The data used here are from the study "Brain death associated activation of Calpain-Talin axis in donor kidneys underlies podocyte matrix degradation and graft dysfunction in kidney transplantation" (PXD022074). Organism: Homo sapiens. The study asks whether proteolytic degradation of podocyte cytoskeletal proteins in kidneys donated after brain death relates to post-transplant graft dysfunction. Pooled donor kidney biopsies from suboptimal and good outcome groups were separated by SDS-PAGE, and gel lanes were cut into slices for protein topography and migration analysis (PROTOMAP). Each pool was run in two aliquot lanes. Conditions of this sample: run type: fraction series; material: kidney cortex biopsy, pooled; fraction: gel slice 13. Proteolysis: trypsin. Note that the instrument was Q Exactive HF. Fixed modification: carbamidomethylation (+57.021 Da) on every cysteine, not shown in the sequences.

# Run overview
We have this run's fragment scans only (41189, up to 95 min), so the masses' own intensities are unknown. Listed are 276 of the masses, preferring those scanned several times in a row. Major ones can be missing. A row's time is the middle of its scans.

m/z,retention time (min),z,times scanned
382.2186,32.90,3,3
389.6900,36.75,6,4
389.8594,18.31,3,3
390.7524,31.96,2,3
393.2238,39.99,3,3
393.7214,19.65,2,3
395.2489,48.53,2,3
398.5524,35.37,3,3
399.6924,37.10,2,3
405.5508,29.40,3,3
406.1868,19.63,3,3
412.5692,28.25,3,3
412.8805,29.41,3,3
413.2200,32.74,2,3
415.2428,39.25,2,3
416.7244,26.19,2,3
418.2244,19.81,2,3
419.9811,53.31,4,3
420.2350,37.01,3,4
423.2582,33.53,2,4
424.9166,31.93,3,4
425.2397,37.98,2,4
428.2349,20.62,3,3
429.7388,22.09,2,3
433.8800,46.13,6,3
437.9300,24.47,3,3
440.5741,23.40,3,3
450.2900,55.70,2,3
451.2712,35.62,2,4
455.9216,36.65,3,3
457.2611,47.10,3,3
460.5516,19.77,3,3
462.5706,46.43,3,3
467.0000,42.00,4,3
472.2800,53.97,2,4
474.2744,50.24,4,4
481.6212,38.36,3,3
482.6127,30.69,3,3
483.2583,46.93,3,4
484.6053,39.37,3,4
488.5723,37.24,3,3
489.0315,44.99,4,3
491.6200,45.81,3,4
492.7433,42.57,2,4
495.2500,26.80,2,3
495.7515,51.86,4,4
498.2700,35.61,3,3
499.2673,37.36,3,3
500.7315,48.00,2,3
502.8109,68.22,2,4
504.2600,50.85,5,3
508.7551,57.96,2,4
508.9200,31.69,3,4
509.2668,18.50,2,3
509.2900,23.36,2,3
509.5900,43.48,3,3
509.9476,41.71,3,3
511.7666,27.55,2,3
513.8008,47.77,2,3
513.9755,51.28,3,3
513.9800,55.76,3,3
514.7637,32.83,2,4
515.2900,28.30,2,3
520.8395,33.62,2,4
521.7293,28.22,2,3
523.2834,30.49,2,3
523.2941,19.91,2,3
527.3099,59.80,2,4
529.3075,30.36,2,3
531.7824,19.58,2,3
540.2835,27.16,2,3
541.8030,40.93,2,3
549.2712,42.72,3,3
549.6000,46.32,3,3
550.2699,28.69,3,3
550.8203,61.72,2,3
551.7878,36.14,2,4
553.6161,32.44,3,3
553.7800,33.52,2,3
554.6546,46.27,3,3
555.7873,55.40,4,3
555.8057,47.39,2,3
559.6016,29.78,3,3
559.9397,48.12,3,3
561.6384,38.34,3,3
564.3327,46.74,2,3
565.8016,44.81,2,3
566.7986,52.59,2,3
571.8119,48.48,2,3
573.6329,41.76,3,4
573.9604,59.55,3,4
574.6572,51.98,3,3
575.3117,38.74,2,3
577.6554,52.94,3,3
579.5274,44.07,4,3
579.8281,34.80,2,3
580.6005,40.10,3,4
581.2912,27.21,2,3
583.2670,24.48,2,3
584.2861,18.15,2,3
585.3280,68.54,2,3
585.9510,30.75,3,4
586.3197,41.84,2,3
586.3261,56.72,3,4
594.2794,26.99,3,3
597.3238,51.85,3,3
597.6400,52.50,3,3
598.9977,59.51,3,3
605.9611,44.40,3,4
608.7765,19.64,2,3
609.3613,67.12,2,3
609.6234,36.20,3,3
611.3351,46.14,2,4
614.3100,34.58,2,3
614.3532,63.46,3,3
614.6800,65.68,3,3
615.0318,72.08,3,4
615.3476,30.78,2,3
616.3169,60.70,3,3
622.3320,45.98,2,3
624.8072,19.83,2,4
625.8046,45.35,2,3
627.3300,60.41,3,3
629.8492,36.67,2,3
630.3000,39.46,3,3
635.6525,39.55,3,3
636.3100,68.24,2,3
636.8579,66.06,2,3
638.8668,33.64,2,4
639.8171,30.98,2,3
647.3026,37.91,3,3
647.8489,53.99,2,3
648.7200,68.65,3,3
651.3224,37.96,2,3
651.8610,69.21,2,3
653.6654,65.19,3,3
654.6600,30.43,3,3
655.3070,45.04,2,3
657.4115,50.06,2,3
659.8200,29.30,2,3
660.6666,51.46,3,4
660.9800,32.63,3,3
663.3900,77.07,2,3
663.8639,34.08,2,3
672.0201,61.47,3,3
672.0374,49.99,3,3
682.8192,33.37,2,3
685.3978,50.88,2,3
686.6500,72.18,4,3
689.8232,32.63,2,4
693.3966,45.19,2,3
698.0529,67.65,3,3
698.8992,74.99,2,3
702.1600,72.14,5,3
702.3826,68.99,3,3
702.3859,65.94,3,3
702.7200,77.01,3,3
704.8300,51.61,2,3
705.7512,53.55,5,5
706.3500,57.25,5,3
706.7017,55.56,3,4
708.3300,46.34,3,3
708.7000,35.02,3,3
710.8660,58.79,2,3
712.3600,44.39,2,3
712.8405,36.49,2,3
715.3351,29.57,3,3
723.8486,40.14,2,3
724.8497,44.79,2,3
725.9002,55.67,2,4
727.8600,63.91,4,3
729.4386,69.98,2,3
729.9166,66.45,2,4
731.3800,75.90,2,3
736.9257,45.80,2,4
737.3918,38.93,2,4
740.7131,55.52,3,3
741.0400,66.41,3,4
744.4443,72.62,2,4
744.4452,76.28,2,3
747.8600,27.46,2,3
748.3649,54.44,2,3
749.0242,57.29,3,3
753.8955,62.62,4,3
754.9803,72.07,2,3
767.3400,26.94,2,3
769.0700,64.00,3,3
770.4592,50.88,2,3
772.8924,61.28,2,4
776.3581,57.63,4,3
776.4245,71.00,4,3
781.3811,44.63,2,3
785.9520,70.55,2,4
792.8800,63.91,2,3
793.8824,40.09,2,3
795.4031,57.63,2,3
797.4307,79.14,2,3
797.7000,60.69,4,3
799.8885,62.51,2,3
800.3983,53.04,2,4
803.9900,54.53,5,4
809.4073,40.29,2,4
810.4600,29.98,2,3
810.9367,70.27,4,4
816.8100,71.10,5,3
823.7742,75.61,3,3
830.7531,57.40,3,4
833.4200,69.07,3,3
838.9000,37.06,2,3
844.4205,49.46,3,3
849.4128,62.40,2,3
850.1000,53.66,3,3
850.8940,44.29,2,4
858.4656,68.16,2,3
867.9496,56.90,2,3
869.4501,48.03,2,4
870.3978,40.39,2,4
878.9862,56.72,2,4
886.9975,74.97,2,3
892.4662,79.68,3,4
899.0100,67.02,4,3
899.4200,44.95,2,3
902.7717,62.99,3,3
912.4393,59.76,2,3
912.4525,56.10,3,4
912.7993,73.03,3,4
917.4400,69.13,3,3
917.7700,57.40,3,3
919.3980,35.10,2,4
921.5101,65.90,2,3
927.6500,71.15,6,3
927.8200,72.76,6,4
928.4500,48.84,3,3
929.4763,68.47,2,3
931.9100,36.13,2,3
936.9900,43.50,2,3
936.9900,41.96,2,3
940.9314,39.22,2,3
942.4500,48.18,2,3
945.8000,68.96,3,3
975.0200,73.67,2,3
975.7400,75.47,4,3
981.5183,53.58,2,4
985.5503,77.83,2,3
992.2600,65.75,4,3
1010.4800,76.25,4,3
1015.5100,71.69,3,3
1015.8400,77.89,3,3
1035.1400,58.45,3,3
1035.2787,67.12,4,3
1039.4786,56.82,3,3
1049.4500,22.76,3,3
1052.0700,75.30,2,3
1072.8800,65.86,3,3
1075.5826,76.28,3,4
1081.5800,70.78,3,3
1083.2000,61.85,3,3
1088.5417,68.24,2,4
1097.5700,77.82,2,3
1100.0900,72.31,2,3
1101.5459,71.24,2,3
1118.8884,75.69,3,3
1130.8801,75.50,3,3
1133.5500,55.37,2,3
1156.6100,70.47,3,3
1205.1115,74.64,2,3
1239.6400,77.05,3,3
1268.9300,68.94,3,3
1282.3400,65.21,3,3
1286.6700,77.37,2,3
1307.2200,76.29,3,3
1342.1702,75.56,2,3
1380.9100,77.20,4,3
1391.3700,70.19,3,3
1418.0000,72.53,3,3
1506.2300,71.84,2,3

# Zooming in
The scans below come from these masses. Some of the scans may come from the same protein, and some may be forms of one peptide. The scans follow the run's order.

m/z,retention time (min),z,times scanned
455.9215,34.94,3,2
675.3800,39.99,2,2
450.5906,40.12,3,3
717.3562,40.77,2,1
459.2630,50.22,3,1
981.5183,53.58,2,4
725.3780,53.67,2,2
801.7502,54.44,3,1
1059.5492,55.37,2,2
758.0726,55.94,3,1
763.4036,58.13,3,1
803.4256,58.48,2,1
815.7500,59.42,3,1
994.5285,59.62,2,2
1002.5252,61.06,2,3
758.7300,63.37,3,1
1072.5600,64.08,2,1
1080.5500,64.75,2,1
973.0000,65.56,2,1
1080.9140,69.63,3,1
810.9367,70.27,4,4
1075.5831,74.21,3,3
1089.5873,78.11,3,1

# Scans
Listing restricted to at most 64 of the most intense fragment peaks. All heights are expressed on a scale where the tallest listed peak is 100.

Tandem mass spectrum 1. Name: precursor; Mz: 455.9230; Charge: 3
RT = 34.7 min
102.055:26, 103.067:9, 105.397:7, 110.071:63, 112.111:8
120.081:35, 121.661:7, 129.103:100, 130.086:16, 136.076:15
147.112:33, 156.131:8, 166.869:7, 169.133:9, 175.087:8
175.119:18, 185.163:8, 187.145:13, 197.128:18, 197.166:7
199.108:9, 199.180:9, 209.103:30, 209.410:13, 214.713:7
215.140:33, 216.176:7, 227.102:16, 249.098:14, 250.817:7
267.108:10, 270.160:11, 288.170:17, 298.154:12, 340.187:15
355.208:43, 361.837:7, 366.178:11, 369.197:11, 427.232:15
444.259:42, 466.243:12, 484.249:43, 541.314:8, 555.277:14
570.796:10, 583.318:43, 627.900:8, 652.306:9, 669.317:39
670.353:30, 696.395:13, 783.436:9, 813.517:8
Interpreted peaks:
147.112: y1+
355.208: y3+
484.249: y4+
583.318: y5+
696.395: y6+
444.259: b3+
541.314: b4+
670.353: b5+
783.436: b6+
129.103: y1-H2O+
130.086: y1-NH3+
466.243: y4-H2O+
340.187: y6-NH3++
427.232: b3-NH3+
366.178: internal VEH
102.055: imm. E
110.071: imm. H
Plausible peptides: {"KW(ox)LPELVEHAK": 0.65, "anything else": 0.35}

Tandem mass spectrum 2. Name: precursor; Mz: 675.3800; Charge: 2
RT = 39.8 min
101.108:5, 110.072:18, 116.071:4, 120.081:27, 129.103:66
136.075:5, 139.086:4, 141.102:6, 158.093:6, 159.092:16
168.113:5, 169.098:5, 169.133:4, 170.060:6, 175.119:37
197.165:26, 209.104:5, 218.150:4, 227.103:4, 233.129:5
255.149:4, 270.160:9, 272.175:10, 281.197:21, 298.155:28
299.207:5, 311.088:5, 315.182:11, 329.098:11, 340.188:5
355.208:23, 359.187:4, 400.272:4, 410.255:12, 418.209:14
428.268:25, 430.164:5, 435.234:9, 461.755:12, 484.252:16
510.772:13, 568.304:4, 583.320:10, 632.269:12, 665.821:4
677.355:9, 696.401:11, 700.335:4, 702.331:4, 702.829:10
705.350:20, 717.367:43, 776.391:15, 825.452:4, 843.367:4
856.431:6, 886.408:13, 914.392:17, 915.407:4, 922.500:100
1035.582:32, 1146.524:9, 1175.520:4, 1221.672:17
Interpreted peaks:
218.150: y2+
355.208: y3+
484.252: y4+
583.320: y5+
696.401: y6+
825.452: y7+
922.500: y8+
461.755: y8++
1035.582: y9+
1221.672: y10+
315.182: b2+
428.268: b3+
129.103: y1-H2O+
340.188: y6-NH3++
298.155: b2-NH3+
410.255: b3-H2O+
101.108: a1+
400.272: a3+
209.104: internal HA
227.103: internal PE
110.072: imm. H
159.092: imm. W
Plausible peptides: {"KWLPELVEHAK": 0.99}

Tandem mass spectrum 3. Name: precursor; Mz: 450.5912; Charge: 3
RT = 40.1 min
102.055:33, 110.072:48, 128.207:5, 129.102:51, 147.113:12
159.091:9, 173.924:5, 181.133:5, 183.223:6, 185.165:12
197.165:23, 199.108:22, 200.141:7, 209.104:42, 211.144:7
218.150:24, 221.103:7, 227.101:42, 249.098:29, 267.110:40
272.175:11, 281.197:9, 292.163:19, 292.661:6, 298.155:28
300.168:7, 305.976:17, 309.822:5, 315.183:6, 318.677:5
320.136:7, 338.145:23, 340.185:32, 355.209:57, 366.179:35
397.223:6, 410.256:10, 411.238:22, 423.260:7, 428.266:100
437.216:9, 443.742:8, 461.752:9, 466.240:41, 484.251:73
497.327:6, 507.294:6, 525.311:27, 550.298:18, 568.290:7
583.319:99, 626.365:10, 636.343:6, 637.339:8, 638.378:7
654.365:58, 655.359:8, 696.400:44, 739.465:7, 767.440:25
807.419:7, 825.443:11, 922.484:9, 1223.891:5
Same neutral mass as scan 2, at another charge and at about the same time. Shared peaks include scan 2's y2+, y3+, y4+, y5+, y6+, y7+, y8+ and y8++.
Interpreted peaks:
147.113: y1+
218.150: y2+
355.209: y3+
484.251: y4+
583.319: y5+
292.163: y5++
696.400: y6+
825.443: y7+
922.484: y8+
461.752: y8++
315.183: b2+
428.266: b3+
525.311: b4+
654.365: b5+
767.440: b6+
129.102: y1-H2O+
200.141: y2-H2O+
466.240: y4-H2O+
298.155: b2-NH3+
410.256: b3-H2O+
411.238: b3-NH3+
636.343: b5-H2O+
637.339: b5-NH3+
318.677: b5-H2O++
497.327: a4+
626.365: a5+
199.108: internal PE-CO
209.104: internal HA
211.144: internal LP
227.101: internal PE
249.098: internal EH-H2O
267.110: internal EH
272.175: internal WL-CO
300.168: internal WL
320.136: internal EHA-H2O
338.145: internal EHA
340.185: internal LPE
366.179: internal VEH
397.223: internal WLP
437.216: internal VEHA
102.055: imm. E
110.072: imm. H
159.091: imm. W
Plausible peptides: {"KWLPELVEHAK": 0.99}

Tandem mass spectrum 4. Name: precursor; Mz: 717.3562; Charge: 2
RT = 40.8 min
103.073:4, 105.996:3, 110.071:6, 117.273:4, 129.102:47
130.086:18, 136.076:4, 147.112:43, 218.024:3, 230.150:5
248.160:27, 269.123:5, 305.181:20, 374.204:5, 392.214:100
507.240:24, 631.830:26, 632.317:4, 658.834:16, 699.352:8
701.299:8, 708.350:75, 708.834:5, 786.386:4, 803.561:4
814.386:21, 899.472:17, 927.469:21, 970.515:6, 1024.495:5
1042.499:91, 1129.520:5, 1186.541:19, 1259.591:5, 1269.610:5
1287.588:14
Interpreted peaks:
147.112: y1+
248.160: y2+
305.181: y3+
392.214: y4+
507.240: y5+
631.830: y11++
701.299: b5+
814.386: b6+
927.469: b7+
1042.499: b8+
1129.520: b9+
1186.541: b10+
1287.588: b11+
129.102: y1-H2O+
130.086: y1-NH3+
230.150: y2-H2O+
374.204: y4-H2O+
1024.495: b8-H2O+
786.386: a6+
899.472: a7+
708.350: p-H2O++
708.834: p-NH3++
Plausible peptides: {"(ac)-ERVCNLIDSGTK": 0.55, "anything else": 0.45}

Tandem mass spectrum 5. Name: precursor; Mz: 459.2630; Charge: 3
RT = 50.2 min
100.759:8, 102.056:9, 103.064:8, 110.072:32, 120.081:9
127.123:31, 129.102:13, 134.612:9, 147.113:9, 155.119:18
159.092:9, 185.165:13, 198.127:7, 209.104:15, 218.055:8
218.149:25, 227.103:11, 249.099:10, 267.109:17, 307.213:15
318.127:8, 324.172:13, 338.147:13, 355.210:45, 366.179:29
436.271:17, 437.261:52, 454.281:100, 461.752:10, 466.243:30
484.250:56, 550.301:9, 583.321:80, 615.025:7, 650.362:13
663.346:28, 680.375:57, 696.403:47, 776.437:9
Relative to scan 3, this peptide measures about 26.02 Da heavier. Shared peaks include that scan's y1+, y2+, y3+, y4+, y5+, y6+ and y8++. Shifted by that mass: scan 3's b3+ to 454.281, b5+ to 680.375.
Interpreted peaks:
147.113: y1+
218.149: y2+
355.210: y3+
484.250: y4+
583.321: y5+
696.403: y6+
461.752: y8++
155.119: b1+
454.281: b3+
680.375: b5+
129.102: y1-H2O+
466.243: y4-H2O+
324.172: b2-NH3+
436.271: b3-H2O+
437.261: b3-NH3+
663.346: b5-NH3+
776.437: b6-NH3+
127.123: a1+
209.104: internal HA
227.103: internal PE
249.099: internal EH-H2O
267.109: internal EH
338.147: internal EHA
366.179: internal VEH
102.056: imm. E
110.072: imm. H
159.092: imm. W
Plausible peptides: {"(+26)-KWLPELVEHAK": 0.90}

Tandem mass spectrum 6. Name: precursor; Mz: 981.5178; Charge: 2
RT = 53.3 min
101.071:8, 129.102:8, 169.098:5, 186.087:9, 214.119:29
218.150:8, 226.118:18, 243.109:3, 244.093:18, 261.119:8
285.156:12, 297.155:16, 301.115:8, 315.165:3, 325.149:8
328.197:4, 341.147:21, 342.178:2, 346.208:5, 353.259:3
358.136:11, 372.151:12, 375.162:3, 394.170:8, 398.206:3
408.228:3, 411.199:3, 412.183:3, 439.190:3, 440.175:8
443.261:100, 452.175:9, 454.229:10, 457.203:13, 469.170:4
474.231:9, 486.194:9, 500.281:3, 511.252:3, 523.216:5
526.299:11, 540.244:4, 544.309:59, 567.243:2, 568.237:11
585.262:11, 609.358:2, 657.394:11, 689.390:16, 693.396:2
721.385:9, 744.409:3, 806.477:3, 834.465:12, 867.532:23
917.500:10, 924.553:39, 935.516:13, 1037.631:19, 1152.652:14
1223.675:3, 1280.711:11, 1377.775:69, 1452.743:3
Interpreted peaks:
218.150: y2+
346.208: y3+
443.261: y4+
544.309: y5+
657.394: y6+
867.532: y8+
924.553: y9+
1037.631: y10+
1152.652: y11+
1280.711: y13+
1377.775: y14+
689.390: y14++
214.119: b2+
285.156: b3+
342.178: b4+
457.203: b5+
585.262: b6+
129.102: y1-H2O+
328.197: y3-H2O+
526.299: y5-H2O+
744.409: y15-H2O++
325.149: b4-NH3+
439.190: b5-H2O+
440.175: b5-NH3+
568.237: b6-NH3+
186.087: internal NA
226.118: internal QP
243.109: internal NAG
244.093: internal DQ
297.155: internal PQA
301.115: internal GDQ
341.147: internal DQP
358.136: internal NAGD
372.151: internal AGDQ
398.206: internal TPQA
454.229: internal PGADL
511.252: internal PGADLG
101.071: imm. Q
Plausible peptides: {"VNAGDQPGADLGPLITPQAK": 0.99}

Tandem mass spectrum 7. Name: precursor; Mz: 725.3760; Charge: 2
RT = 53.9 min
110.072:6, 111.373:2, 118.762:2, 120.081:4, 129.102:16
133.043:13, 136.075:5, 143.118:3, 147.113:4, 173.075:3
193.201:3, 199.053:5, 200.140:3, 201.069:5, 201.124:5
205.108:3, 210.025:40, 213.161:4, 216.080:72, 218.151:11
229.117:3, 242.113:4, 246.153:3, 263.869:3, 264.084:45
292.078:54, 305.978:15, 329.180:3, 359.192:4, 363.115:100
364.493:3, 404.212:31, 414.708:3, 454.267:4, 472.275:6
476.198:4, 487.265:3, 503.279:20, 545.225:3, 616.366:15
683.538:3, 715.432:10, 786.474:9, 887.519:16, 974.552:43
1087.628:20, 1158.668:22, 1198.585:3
Interpreted peaks:
147.113: y1+
218.151: y2+
404.212: y4+
503.279: y5+
616.366: y6+
715.432: y7+
786.474: y8+
887.519: y9+
974.552: y10+
1087.628: y11+
1158.668: y12+
292.078: b2+
363.115: b3+
476.198: b4+
129.102: y1-H2O+
200.140: y2-H2O+
201.124: y2-NH3+
329.180: y3-H2O+
545.225: b5-H2O+
133.043: a1+
264.084: a2+
213.161: internal VL
359.192: internal STAV
Plausible peptides: {"CMALSTAVLVGEAK": 0.99}

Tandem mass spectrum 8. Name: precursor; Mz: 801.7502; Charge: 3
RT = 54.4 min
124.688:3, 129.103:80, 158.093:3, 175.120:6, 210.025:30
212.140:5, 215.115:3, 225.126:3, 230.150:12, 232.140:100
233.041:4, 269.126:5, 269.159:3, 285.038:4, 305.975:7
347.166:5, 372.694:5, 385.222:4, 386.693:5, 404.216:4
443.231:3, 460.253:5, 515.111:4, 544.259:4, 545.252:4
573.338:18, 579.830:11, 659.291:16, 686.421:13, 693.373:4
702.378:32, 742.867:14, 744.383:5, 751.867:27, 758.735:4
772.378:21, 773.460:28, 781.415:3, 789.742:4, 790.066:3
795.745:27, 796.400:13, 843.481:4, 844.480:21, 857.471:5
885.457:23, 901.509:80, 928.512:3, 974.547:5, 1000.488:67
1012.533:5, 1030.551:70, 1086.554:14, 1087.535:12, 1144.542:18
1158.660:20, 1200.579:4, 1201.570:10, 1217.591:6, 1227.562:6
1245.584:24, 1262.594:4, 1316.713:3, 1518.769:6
Interpreted peaks:
175.120: y1+
232.140: y2+
347.166: y3+
460.253: y4+
573.338: y5+
686.421: y6+
773.460: y7+
844.480: y8+
901.509: y9+
1030.551: y10+
1158.660: y11+
579.830: y11++
1316.713: y13+
702.378: y14++
1518.769: y15+
758.735: y21+++
385.222: b3+
545.252: b4+
659.291: b5+
772.378: b6+
386.693: b6++
885.457: b7+
443.231: b7++
1000.488: b8+
1087.535: b9+
544.259: b9++
1144.542: b10+
1245.584: b11+
751.867: b13++
1086.554: b20++
158.093: y1-NH3+
215.115: y2-NH3+
1012.533: y10-H2O+
693.373: y14-H2O++
269.126: b2-NH3+
1227.562: b11-H2O+
742.867: b13-H2O++
744.383: a6+
857.471: a7+
1217.591: a11+
795.745: p-H2O+++
212.140: internal TK-H2O
230.150: internal TK
Plausible peptides: {"ERVCNLIDSGTKEGASILLDGR": 0.95}

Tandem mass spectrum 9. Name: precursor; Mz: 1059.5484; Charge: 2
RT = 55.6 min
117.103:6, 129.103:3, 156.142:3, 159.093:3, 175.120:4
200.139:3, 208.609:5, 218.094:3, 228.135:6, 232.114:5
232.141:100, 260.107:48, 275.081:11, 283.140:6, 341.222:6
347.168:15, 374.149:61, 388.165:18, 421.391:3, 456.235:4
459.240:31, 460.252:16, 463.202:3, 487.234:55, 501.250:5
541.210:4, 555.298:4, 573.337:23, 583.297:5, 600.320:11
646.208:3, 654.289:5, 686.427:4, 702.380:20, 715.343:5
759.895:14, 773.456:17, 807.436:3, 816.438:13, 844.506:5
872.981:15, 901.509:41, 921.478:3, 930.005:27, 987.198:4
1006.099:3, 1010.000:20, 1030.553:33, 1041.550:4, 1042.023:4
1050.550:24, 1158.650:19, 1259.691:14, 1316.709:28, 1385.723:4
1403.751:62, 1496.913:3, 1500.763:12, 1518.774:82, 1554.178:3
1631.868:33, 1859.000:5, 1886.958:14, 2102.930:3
Compared with scan 8, this peptide measures about 285.15 Da lighter. Recurring here: scan 8's y6+, y7+, y9+, y10+, y11+, y13+, y14++ and y15+. Shifted by that mass: scan 8's b4+ to 260.107 (b2+ here), b5+ to 374.149 (b3+ here), b6+ to 487.234 (b4+ here), b7+ to 600.320 (b5+ here), b8+ to 715.343 (b6+ here).
Interpreted peaks:
175.120: y1+
232.141: y2+
347.168: y3+
460.252: y4+
573.337: y5+
686.427: y6+
773.456: y7+
901.509: y9+
1030.553: y10+
1158.650: y11+
1259.691: y12+
1316.709: y13+
1403.751: y14+
702.380: y14++
1518.774: y15+
759.895: y15++
1631.868: y16+
816.438: y16++
872.981: y17++
1859.000: y18+
930.005: y18++
1010.000: y19++
260.107: b2+
374.149: b3+
487.234: b4+
600.320: b5+
715.343: b6+
1886.958: b18+
1385.723: y14-H2O+
1500.763: y15-H2O+
807.436: y16-H2O++
921.478: y18-NH3++
583.297: b5-NH3+
232.114: a2+
459.240: a4+
1050.550: p-H2O++
200.139: internal NL-CO
228.135: internal NL
275.081: internal CN
341.222: internal NLI
388.165: internal CNL
501.250: internal CNLI
Plausible peptides: {"VCNLIDSGTKEGASILLDGR": 0.99}

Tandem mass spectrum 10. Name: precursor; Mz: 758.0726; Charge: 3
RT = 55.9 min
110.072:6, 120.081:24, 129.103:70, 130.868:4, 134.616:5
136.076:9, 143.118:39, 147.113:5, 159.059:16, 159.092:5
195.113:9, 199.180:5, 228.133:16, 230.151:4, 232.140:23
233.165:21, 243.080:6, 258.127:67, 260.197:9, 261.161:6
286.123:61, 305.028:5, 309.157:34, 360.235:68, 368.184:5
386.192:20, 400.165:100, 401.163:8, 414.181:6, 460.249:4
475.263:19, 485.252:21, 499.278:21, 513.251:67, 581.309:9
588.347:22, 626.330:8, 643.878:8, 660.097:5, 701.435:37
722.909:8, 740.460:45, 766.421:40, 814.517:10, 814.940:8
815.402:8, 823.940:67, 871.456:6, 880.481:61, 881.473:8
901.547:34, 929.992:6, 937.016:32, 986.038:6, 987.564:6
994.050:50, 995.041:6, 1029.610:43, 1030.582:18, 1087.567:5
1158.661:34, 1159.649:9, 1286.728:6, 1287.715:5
Interpreted peaks:
147.113: y1+
360.235: y3+
475.263: y4+
588.347: y5+
701.435: y6+
814.517: y7+
901.547: y8+
1029.610: y10+
1158.661: y11+
1286.728: y12+
643.878: y12++
722.909: y14++
766.421: y15++
823.940: y16++
880.481: y17++
937.016: y18++
994.050: y19++
286.123: b2+
400.165: b3+
513.251: b4+
626.330: b5+
129.103: y1-H2O+
814.940: y16-H2O++
258.127: a2+
485.252: a4+
228.133: internal NL
230.151: internal TK
Plausible peptides: {"(+26)-VCNLIDSGTKEGASILLDGRK": 0.90}

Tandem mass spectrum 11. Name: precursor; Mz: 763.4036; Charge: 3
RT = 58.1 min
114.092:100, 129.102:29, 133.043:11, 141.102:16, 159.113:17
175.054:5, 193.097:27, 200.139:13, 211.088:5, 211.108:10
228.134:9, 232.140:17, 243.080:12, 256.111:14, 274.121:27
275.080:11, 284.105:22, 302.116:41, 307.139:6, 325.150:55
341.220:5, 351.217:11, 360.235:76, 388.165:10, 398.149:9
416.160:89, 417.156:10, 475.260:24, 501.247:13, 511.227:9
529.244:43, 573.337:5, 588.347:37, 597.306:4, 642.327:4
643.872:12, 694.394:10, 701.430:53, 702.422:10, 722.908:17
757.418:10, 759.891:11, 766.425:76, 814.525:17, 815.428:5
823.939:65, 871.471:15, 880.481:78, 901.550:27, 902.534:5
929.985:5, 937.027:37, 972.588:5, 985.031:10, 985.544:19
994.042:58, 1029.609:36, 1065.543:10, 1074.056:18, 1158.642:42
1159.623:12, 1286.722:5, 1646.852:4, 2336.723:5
Compared with scan 10, this peptide measures about 15.99 Da heavier. Recurring here: that scan's y12+, y12++, y14++, y15++, y16++, y17++, y18++ and y19++. Moved by the same mass: scan 10's b2+ to 302.116, b3+ to 416.160, b4+ to 529.244, b5+ to 642.327.
Interpreted peaks:
360.235: y3+
475.260: y4+
588.347: y5+
701.430: y6+
351.217: y6++
814.525: y7+
901.550: y8+
972.588: y9+
1029.609: y10+
1158.642: y11+
1286.722: y12+
643.872: y12++
694.394: y13++
722.908: y14++
766.425: y15++
1646.852: y16+
823.939: y16++
880.481: y17++
937.027: y18++
994.042: y19++
1074.056: y20++
302.116: b2+
416.160: b3+
529.244: b4+
642.327: b5+
129.102: y1-H2O+
757.418: y15-H2O++
815.428: y16-NH3++
871.471: y17-H2O++
985.031: y19-H2O++
985.544: y19-NH3++
1065.543: y20-NH3++
284.105: b2-H2O+
398.149: b3-H2O+
511.227: b4-H2O+
114.092: a1+
274.121: a2+
388.165: a3+
501.247: a4+
200.139: internal NL-CO
228.134: internal NL
275.080: internal CN
341.220: internal NLI
133.043: imm. C(cam)
Plausible peptides: {"(ac)-VCNLIDSGTKEGASILLDGRK": 0.85, "anything else": 0.15}

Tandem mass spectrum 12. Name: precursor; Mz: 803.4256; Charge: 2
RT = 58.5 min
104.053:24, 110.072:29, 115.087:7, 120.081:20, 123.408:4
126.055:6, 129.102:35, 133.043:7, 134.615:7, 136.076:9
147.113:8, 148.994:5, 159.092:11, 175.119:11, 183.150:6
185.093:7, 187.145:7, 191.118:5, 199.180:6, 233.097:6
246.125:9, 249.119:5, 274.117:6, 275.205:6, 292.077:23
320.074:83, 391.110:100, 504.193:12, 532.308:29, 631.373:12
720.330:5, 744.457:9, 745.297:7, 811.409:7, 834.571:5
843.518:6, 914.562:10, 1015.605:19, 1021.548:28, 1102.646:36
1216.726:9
Interpreted peaks:
147.113: y1+
275.205: y2+
532.308: y5+
631.373: y6+
744.457: y7+
843.518: y8+
914.562: y9+
1015.605: y10+
1102.646: y11+
320.074: b2+
391.110: b3+
504.193: b4+
129.102: y1-H2O+
745.297: b7-H2O+
292.077: a2+
104.053: imm. M
133.043: imm. C(cam)
Plausible peptides: {"(fo)-CMALSTAVLVGEAKK": 0.85, "anything else": 0.15}

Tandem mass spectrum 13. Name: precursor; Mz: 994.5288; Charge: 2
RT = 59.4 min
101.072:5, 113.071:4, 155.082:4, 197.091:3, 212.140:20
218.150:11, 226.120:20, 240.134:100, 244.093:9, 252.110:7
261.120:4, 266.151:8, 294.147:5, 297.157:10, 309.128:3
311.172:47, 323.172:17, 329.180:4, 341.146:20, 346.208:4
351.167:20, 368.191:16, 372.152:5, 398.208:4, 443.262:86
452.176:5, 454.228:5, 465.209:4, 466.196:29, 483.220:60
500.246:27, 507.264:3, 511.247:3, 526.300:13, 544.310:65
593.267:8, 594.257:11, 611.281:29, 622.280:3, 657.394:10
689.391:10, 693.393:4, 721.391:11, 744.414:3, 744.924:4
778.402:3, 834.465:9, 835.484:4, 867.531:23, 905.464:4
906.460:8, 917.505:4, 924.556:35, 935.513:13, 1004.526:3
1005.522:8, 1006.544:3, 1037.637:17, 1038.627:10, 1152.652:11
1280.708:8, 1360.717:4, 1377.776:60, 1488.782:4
Relative to scan 6, this peptide measures about 26.02 Da heavier. Recurring here: that scan's y4+, y5+, y6+, y8+, y9+, y10+, y14+ and y14++. Moved by the same mass: scan 6's b2+ to 240.134, b3+ to 311.172, b4+ to 368.191, b5+ to 483.220, b6+ to 611.281.
Interpreted peaks:
218.150: y2+
346.208: y3+
443.262: y4+
544.310: y5+
657.394: y6+
867.531: y8+
924.556: y9+
1037.637: y10+
1377.776: y14+
689.391: y14++
240.134: b2+
311.172: b3+
368.191: b4+
483.220: b5+
611.281: b6+
329.180: y3-NH3+
526.300: y5-H2O+
744.414: y15-H2O++
294.147: b3-NH3+
351.167: b4-NH3+
465.209: b5-H2O+
466.196: b5-NH3+
593.267: b6-H2O+
594.257: b6-NH3+
212.140: a2+
155.082: internal PG
226.120: internal QP
244.093: internal DQ
297.157: internal PQA
341.146: internal DQP
372.152: internal AGDQ
454.228: internal PGADL
101.072: imm. Q
Plausible peptides: {"(+26)-VNAGDQPGADLGPLITPQAK": 0.85, "anything else": 0.15}

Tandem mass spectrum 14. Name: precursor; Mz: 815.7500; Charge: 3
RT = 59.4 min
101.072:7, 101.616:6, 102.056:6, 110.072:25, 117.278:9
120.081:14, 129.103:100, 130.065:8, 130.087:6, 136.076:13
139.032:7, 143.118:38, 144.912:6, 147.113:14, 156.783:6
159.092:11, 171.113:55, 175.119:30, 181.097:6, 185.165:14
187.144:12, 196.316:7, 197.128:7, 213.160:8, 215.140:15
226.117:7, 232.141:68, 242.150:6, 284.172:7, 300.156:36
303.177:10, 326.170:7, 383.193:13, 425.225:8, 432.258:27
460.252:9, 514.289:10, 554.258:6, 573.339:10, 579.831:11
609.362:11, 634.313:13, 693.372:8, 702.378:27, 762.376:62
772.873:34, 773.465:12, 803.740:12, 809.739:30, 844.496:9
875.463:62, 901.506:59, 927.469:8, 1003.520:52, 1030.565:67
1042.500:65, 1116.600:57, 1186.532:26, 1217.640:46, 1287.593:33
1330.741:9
Interpreted peaks: -
Plausible peptides: no confident match

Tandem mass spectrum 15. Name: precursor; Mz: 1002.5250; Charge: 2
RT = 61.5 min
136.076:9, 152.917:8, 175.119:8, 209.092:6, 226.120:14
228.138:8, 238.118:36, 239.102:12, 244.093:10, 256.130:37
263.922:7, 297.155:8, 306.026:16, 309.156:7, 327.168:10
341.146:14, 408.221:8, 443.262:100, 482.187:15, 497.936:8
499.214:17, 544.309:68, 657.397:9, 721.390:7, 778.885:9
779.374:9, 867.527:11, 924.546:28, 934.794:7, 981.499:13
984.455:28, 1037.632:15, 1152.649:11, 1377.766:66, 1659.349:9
Interpreted peaks:
443.262: y4+
544.309: y5+
657.397: y6+
867.527: y8+
924.546: y9+
1037.632: y10+
1152.649: y11+
1377.766: y14+
256.130: b2+
327.168: b3+
499.214: b5+
238.118: b2-H2O+
239.102: b2-NH3+
309.156: b3-H2O+
482.187: b5-NH3+
228.138: a2+
226.120: internal QP
244.093: internal DQ
297.155: internal PQA
341.146: internal DQP
Plausible peptides: {"(ac)-VNAGDQPGADLGPLITPQAK": 0.45, "anything else": 0.55}

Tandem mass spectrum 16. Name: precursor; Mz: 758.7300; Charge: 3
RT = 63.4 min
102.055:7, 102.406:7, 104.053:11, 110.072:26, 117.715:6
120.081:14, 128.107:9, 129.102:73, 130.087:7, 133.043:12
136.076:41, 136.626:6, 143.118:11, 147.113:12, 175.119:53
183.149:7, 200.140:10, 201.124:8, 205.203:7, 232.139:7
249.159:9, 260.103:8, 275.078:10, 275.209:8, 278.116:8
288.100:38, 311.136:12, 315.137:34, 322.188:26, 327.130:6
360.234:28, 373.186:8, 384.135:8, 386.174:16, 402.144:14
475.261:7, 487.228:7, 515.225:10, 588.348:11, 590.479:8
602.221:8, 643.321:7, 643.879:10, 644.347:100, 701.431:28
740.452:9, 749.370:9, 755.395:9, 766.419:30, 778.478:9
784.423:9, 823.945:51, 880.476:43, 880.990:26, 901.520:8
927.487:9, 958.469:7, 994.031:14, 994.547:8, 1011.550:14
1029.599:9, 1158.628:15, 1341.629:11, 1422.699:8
Relative to scan 10, this peptide measures about 1.97 Da heavier. Shared peaks include that scan's y5+, y6+, y10+, y12++, y15++, y16++, y17++ and y19++. Shifted by that mass: scan 10's b2+ to 288.100, b3+ to 402.144, b4+ to 515.225.
Interpreted peaks:
147.113: y1+
360.234: y3+
475.261: y4+
588.348: y5+
701.431: y6+
1029.599: y10+
1158.628: y11+
643.879: y12++
766.419: y15++
823.945: y16++
880.476: y17++
994.031: y19++
288.100: b2+
402.144: b3+
515.225: b4+
129.102: y1-H2O+
130.087: y1-NH3+
384.135: b3-H2O+
260.103: a2+
487.228: a4+
102.055: imm. E
133.043: imm. C(cam)
Plausible peptides: {"(fo)-VCNLIDSGTKEGASILLDGRK": 0.75, "anything else": 0.25}

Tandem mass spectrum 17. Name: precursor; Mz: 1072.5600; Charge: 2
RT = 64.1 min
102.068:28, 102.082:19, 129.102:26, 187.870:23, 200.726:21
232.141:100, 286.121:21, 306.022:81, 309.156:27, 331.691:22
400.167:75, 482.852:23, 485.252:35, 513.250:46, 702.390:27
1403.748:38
Interpreted peaks:
232.141: y2+
1403.748: y14+
702.390: y14++
286.121: b2+
400.167: b3+
513.250: b4+
485.252: a4+
Plausible peptides: {"(+26)-VCNLIDSGTKEGASILLDGR": 0.40, "anything else": 0.60}

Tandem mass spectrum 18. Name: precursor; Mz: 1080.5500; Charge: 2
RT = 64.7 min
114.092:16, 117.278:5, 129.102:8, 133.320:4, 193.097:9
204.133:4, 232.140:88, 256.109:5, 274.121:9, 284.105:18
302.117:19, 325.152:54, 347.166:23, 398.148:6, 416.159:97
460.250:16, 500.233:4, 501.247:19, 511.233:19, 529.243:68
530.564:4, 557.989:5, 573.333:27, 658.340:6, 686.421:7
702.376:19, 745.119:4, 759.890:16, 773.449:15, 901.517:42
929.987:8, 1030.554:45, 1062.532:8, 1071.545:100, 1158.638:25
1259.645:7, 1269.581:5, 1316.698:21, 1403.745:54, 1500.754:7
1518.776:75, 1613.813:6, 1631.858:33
Compared with scan 9, this peptide measures about 42.00 Da heavier. Shared peaks include scan 9's y10+, y11+, y14+, y14++, y15+, y15++, y16+ and y18++. Moved by the same mass: scan 9's b2+ to 302.117, b3+ to 416.159, b4+ to 529.243.
Interpreted peaks:
232.140: y2+
347.166: y3+
460.250: y4+
573.333: y5+
686.421: y6+
773.449: y7+
901.517: y9+
1030.554: y10+
1158.638: y11+
1403.745: y14+
702.376: y14++
1518.776: y15+
759.890: y15++
1631.858: y16+
929.987: y18++
302.117: b2+
416.159: b3+
529.243: b4+
1500.754: y15-H2O+
284.105: b2-H2O+
398.148: b3-H2O+
511.233: b4-H2O+
114.092: a1+
274.121: a2+
501.247: a4+
1071.545: p-H2O++
Plausible peptides: {"(ac)-VCNLIDSGTKEGASILLDGR": 0.85, "anything else": 0.15}

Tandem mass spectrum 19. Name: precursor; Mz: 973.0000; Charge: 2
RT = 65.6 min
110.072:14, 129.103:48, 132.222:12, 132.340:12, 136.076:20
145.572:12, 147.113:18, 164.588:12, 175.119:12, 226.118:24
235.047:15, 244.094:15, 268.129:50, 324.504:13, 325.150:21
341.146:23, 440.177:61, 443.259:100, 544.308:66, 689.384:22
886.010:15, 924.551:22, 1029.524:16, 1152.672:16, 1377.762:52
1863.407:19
Interpreted peaks:
147.113: y1+
443.259: y4+
544.308: y5+
924.551: y9+
1377.762: y14+
689.384: y14++
268.129: b3+
325.150: b4+
440.177: b5+
129.103: y1-H2O+
226.118: internal QP
244.094: internal DQ
341.146: internal DQP
Plausible peptides: {"VN(-nh3)AGDQPGADLGPLITPQAK": 0.40, "anything else": 0.60}

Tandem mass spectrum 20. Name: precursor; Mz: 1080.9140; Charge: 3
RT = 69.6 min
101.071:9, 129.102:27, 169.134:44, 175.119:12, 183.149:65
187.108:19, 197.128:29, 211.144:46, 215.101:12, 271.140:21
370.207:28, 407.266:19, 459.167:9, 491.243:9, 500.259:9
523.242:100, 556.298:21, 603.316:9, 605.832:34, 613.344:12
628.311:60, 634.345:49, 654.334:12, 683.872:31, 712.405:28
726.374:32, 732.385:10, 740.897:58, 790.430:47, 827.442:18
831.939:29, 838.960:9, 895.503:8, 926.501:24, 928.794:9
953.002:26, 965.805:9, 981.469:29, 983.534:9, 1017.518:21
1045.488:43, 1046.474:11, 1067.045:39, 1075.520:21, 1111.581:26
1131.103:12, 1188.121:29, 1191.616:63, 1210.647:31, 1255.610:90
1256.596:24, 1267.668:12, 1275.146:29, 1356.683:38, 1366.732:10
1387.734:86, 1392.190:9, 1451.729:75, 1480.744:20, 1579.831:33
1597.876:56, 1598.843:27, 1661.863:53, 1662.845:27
Interpreted peaks:
175.119: y1+
654.334: y6+
1045.488: y9+
523.242: y9++
1255.610: y11+
628.311: y11++
1451.729: y13+
726.374: y13++
1661.863: y15+
500.259: b4+
613.344: b5+
712.405: b6+
827.442: b7+
926.501: b8+
983.534: b9+
1111.581: b10+
556.298: b10++
1210.647: b11+
605.832: b11++
1267.668: b12+
634.345: b12++
1366.732: b13+
683.872: b13++
740.897: b14++
1579.831: b15+
790.430: b15++
838.960: b16++
895.503: b17++
491.243: y9-CH4SO++
1191.616: y11-CH4SO+
1387.734: y13-CH4SO+
1597.876: y15-CH4SO+
732.385: b14-NH3++
169.134: internal VP-CO
183.149: internal PI-CO
187.108: internal VD-CO
197.128: internal VP
211.144: internal PI
215.101: internal VD
271.140: internal GVN
370.207: internal VGVN
407.266: internal VPIP
101.071: imm. Q
Plausible peptides: {"KYAHLVDVGQVGVNVPIPVPLPM(ox)FSFTGSR": 0.99}

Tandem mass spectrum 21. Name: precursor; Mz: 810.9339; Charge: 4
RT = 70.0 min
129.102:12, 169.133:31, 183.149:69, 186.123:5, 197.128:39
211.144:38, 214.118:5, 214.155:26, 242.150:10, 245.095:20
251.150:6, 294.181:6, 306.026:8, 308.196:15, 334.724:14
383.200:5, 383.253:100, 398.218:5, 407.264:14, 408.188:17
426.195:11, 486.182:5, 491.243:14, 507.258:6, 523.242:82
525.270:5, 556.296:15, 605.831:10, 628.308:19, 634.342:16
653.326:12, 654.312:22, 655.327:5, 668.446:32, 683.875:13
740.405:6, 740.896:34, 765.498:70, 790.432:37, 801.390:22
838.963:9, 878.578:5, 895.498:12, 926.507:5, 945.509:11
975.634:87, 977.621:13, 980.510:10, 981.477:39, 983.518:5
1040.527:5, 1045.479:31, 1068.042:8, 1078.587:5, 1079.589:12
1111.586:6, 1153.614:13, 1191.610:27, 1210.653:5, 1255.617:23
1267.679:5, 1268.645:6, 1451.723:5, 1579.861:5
Same neutral mass as scan 20, at another charge and at about the same time. The peaks in common include that scan's b15++, b16++, b17++, y9+, y9++, y11+, y11++ and y13+.
Interpreted peaks:
654.312: y6+
801.390: y7+
1045.479: y9+
523.242: y9++
1255.617: y11+
628.308: y11++
1451.723: y13+
926.507: b8+
983.518: b9+
1111.586: b10+
556.296: b10++
1210.653: b11+
605.831: b11++
1267.679: b12+
634.342: b12++
683.875: b13++
740.896: b14++
1579.861: b15+
790.432: b15++
838.963: b16++
895.498: b17++
981.477: y9-CH4SO+
491.243: y9-CH4SO++
1191.610: y11-CH4SO+
294.181: internal PVP
308.196: internal PIP
407.264: internal VPIP
Plausible peptides: {"KYAHLVDVGQVGVNVPIPVPLPM(ox)FSFTGSR": 0.90}

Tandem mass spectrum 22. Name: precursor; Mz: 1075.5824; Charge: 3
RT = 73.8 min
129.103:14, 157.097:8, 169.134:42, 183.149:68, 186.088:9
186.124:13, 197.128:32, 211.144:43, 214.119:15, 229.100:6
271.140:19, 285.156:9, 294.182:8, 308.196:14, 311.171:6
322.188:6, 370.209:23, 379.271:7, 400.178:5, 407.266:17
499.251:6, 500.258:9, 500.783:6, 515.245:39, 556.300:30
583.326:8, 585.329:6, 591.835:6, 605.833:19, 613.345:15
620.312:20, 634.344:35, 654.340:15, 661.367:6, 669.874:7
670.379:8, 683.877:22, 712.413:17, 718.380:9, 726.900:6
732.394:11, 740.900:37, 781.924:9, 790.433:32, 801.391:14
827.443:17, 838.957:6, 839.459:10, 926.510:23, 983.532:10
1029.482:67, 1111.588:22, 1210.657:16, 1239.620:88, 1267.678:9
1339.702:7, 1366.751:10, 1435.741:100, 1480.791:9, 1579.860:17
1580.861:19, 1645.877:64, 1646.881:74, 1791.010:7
Relative to scan 21, the neutral mass is about 15.98 Da lighter. Shared peaks include that scan's b12+, b12++, b13++, b14++, b15+, b15++, b16++ and y7+. Moved by the same mass, divided by the ion's charge: that scan's y9+ to 1029.482, y9++ to 515.245, y11+ to 1239.620, y11++ to 620.312, y13+ to 1435.741.
Interpreted peaks:
801.391: y7+
1029.482: y9+
515.245: y9++
1239.620: y11+
620.312: y11++
1435.741: y13+
718.380: y13++
1645.877: y15+
500.258: b4+
613.345: b5+
712.413: b6+
827.443: b7+
926.510: b8+
983.532: b9+
1111.588: b10+
556.300: b10++
1210.657: b11+
605.833: b11++
1267.678: b12+
634.344: b12++
1366.751: b13+
683.877: b13++
1480.791: b14+
740.900: b14++
1579.860: b15+
790.433: b15++
838.957: b16++
781.924: b15-NH3++
129.103: internal VG-CO
157.097: internal VG
169.134: internal VP-CO
183.149: internal PI-CO
186.088: internal GQ
186.124: internal VN-CO
197.128: internal VP
211.144: internal PI
214.119: internal VN
229.100: internal PM
271.140: internal GVN
285.156: internal VGQ
294.182: internal PVP
308.196: internal PIP
311.171: internal NVP
322.188: internal AHL
370.209: internal VGVN
407.266: internal VPIP
839.459: b16++ iso1
1580.861: b15+ iso1
1646.881: y15+ iso1
Plausible peptides: {"KYAHLVDVGQVGVNVPIPVPLPMFSFTGSR": 0.99}

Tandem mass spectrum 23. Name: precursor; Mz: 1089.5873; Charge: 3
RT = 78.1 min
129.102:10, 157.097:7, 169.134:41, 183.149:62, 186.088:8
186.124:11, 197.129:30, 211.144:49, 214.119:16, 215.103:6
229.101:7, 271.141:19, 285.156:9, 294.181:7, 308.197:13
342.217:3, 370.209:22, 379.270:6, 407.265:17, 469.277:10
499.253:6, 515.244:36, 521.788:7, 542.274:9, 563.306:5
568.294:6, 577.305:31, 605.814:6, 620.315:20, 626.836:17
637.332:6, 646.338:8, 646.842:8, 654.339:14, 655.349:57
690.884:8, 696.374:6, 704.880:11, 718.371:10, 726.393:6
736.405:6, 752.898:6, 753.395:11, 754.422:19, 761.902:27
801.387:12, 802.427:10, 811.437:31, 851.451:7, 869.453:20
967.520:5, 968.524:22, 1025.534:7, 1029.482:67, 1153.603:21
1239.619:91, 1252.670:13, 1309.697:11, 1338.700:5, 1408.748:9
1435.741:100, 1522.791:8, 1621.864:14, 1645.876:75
Interpreted peaks:
801.387: y7+
1029.482: y9+
515.244: y9++
1239.619: y11+
620.315: y11++
1338.700: y12+
1435.741: y13+
718.371: y13++
1645.876: y15+
542.274: b4+
655.349: b5+
754.422: b6+
869.453: b7+
968.524: b8+
1025.534: b9+
1153.603: b10+
577.305: b10++
1252.670: b11+
626.836: b11++
1309.697: b12+
1408.748: b13+
704.880: b13++
1522.791: b14+
761.902: b14++
1621.864: b15+
811.437: b15++
736.405: b6-H2O+
851.451: b7-H2O+
568.294: b10-H2O++
646.338: b12-H2O++
646.842: b12-NH3++
696.374: b13-NH3++
752.898: b14-H2O++
753.395: b14-NH3++
802.427: b15-H2O++
129.102: internal VG-CO
157.097: internal VG
169.134: internal VP-CO
183.149: internal PI-CO
186.088: internal GQ
186.124: internal VN-CO
197.129: internal VP
211.144: internal PI
214.119: internal VN
215.103: internal VD
229.101: internal PM
271.141: internal GVN
285.156: internal VGQ
294.181: internal PVP
308.197: internal PIP
370.209: internal VGVN
407.265: internal VPIP
Plausible peptides: {"K(ac)YAHLVDVGQVGVNVPIPVPLPMFSFTGSR": 0.40, "(ac)-KYAHLVDVGQVGVNVPIPVPLPMFSFTGSR": 0.25, "anything else": 0.35}

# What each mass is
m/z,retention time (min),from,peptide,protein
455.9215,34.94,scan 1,KW(ox)LPELVEHAK (uncertain),"ALDH6A1, if the peptide is right"
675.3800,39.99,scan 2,KWLPELVEHAK,ALDH6A1
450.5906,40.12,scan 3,KWLPELVEHAK,ALDH6A1
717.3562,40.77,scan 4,(ac)-ERVCNLIDSGTK (uncertain),"ALDH6A1, if the peptide is right"
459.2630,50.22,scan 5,(+26)-KWLPELVEHAK,ALDH6A1
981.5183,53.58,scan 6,VNAGDQPGADLGPLITPQAK,ALDH6A1
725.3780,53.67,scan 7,CMALSTAVLVGEAK,ALDH6A1
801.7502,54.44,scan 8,ERVCNLIDSGTKEGASILLDGR,ALDH6A1
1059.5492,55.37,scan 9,VCNLIDSGTKEGASILLDGR,ALDH6A1
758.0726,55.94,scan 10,(+26)-VCNLIDSGTKEGASILLDGRK,ALDH6A1
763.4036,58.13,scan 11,(ac)-VCNLIDSGTKEGASILLDGRK,ALDH6A1
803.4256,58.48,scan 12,(fo)-CMALSTAVLVGEAKK,ALDH6A1
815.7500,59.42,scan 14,unknown,-
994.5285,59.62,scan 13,(+26)-VNAGDQPGADLGPLITPQAK,ALDH6A1
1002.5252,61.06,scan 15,(ac)-VNAGDQPGADLGPLITPQAK (only a guess),"ALDH6A1, if the peptide is right"
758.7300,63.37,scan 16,(fo)-VCNLIDSGTKEGASILLDGRK (uncertain),"ALDH6A1, if the peptide is right"
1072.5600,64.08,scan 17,(+26)-VCNLIDSGTKEGASILLDGR (only a guess),"ALDH6A1, if the peptide is right"
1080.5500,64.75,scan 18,(ac)-VCNLIDSGTKEGASILLDGR,ALDH6A1
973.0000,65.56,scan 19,VN(-nh3)AGDQPGADLGPLITPQAK (only a guess),"ALDH6A1, if the peptide is right"
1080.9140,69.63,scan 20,KYAHLVDVGQVGVNVPIPVPLPM(ox)FSFTGSR,ALDH6A1
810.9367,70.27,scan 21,KYAHLVDVGQVGVNVPIPVPLPM(ox)FSFTGSR,ALDH6A1
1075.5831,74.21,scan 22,KYAHLVDVGQVGVNVPIPVPLPMFSFTGSR,ALDH6A1
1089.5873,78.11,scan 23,K(ac)YAHLVDVGQVGVNVPIPVPLPMFSFTGSR (only a guess),"ALDH6A1, if the peptide is right"

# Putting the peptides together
- Scans 2, 3, 5, 6, 7, 8, 9, 10, 11, 12, 13, 18, 20, 21 and 22: 8 peptides of Methylmalonate-semialdehyde/malonate-semialdehyde dehydrogenase [acylating], mitochondrial (ALDH6A1, Q02252). These scans cover residues 317-341, 345-387 and 459-488 of its 535 residues. Scans 1, 4, 15, 16, 17, 19 and 23 may belong here too.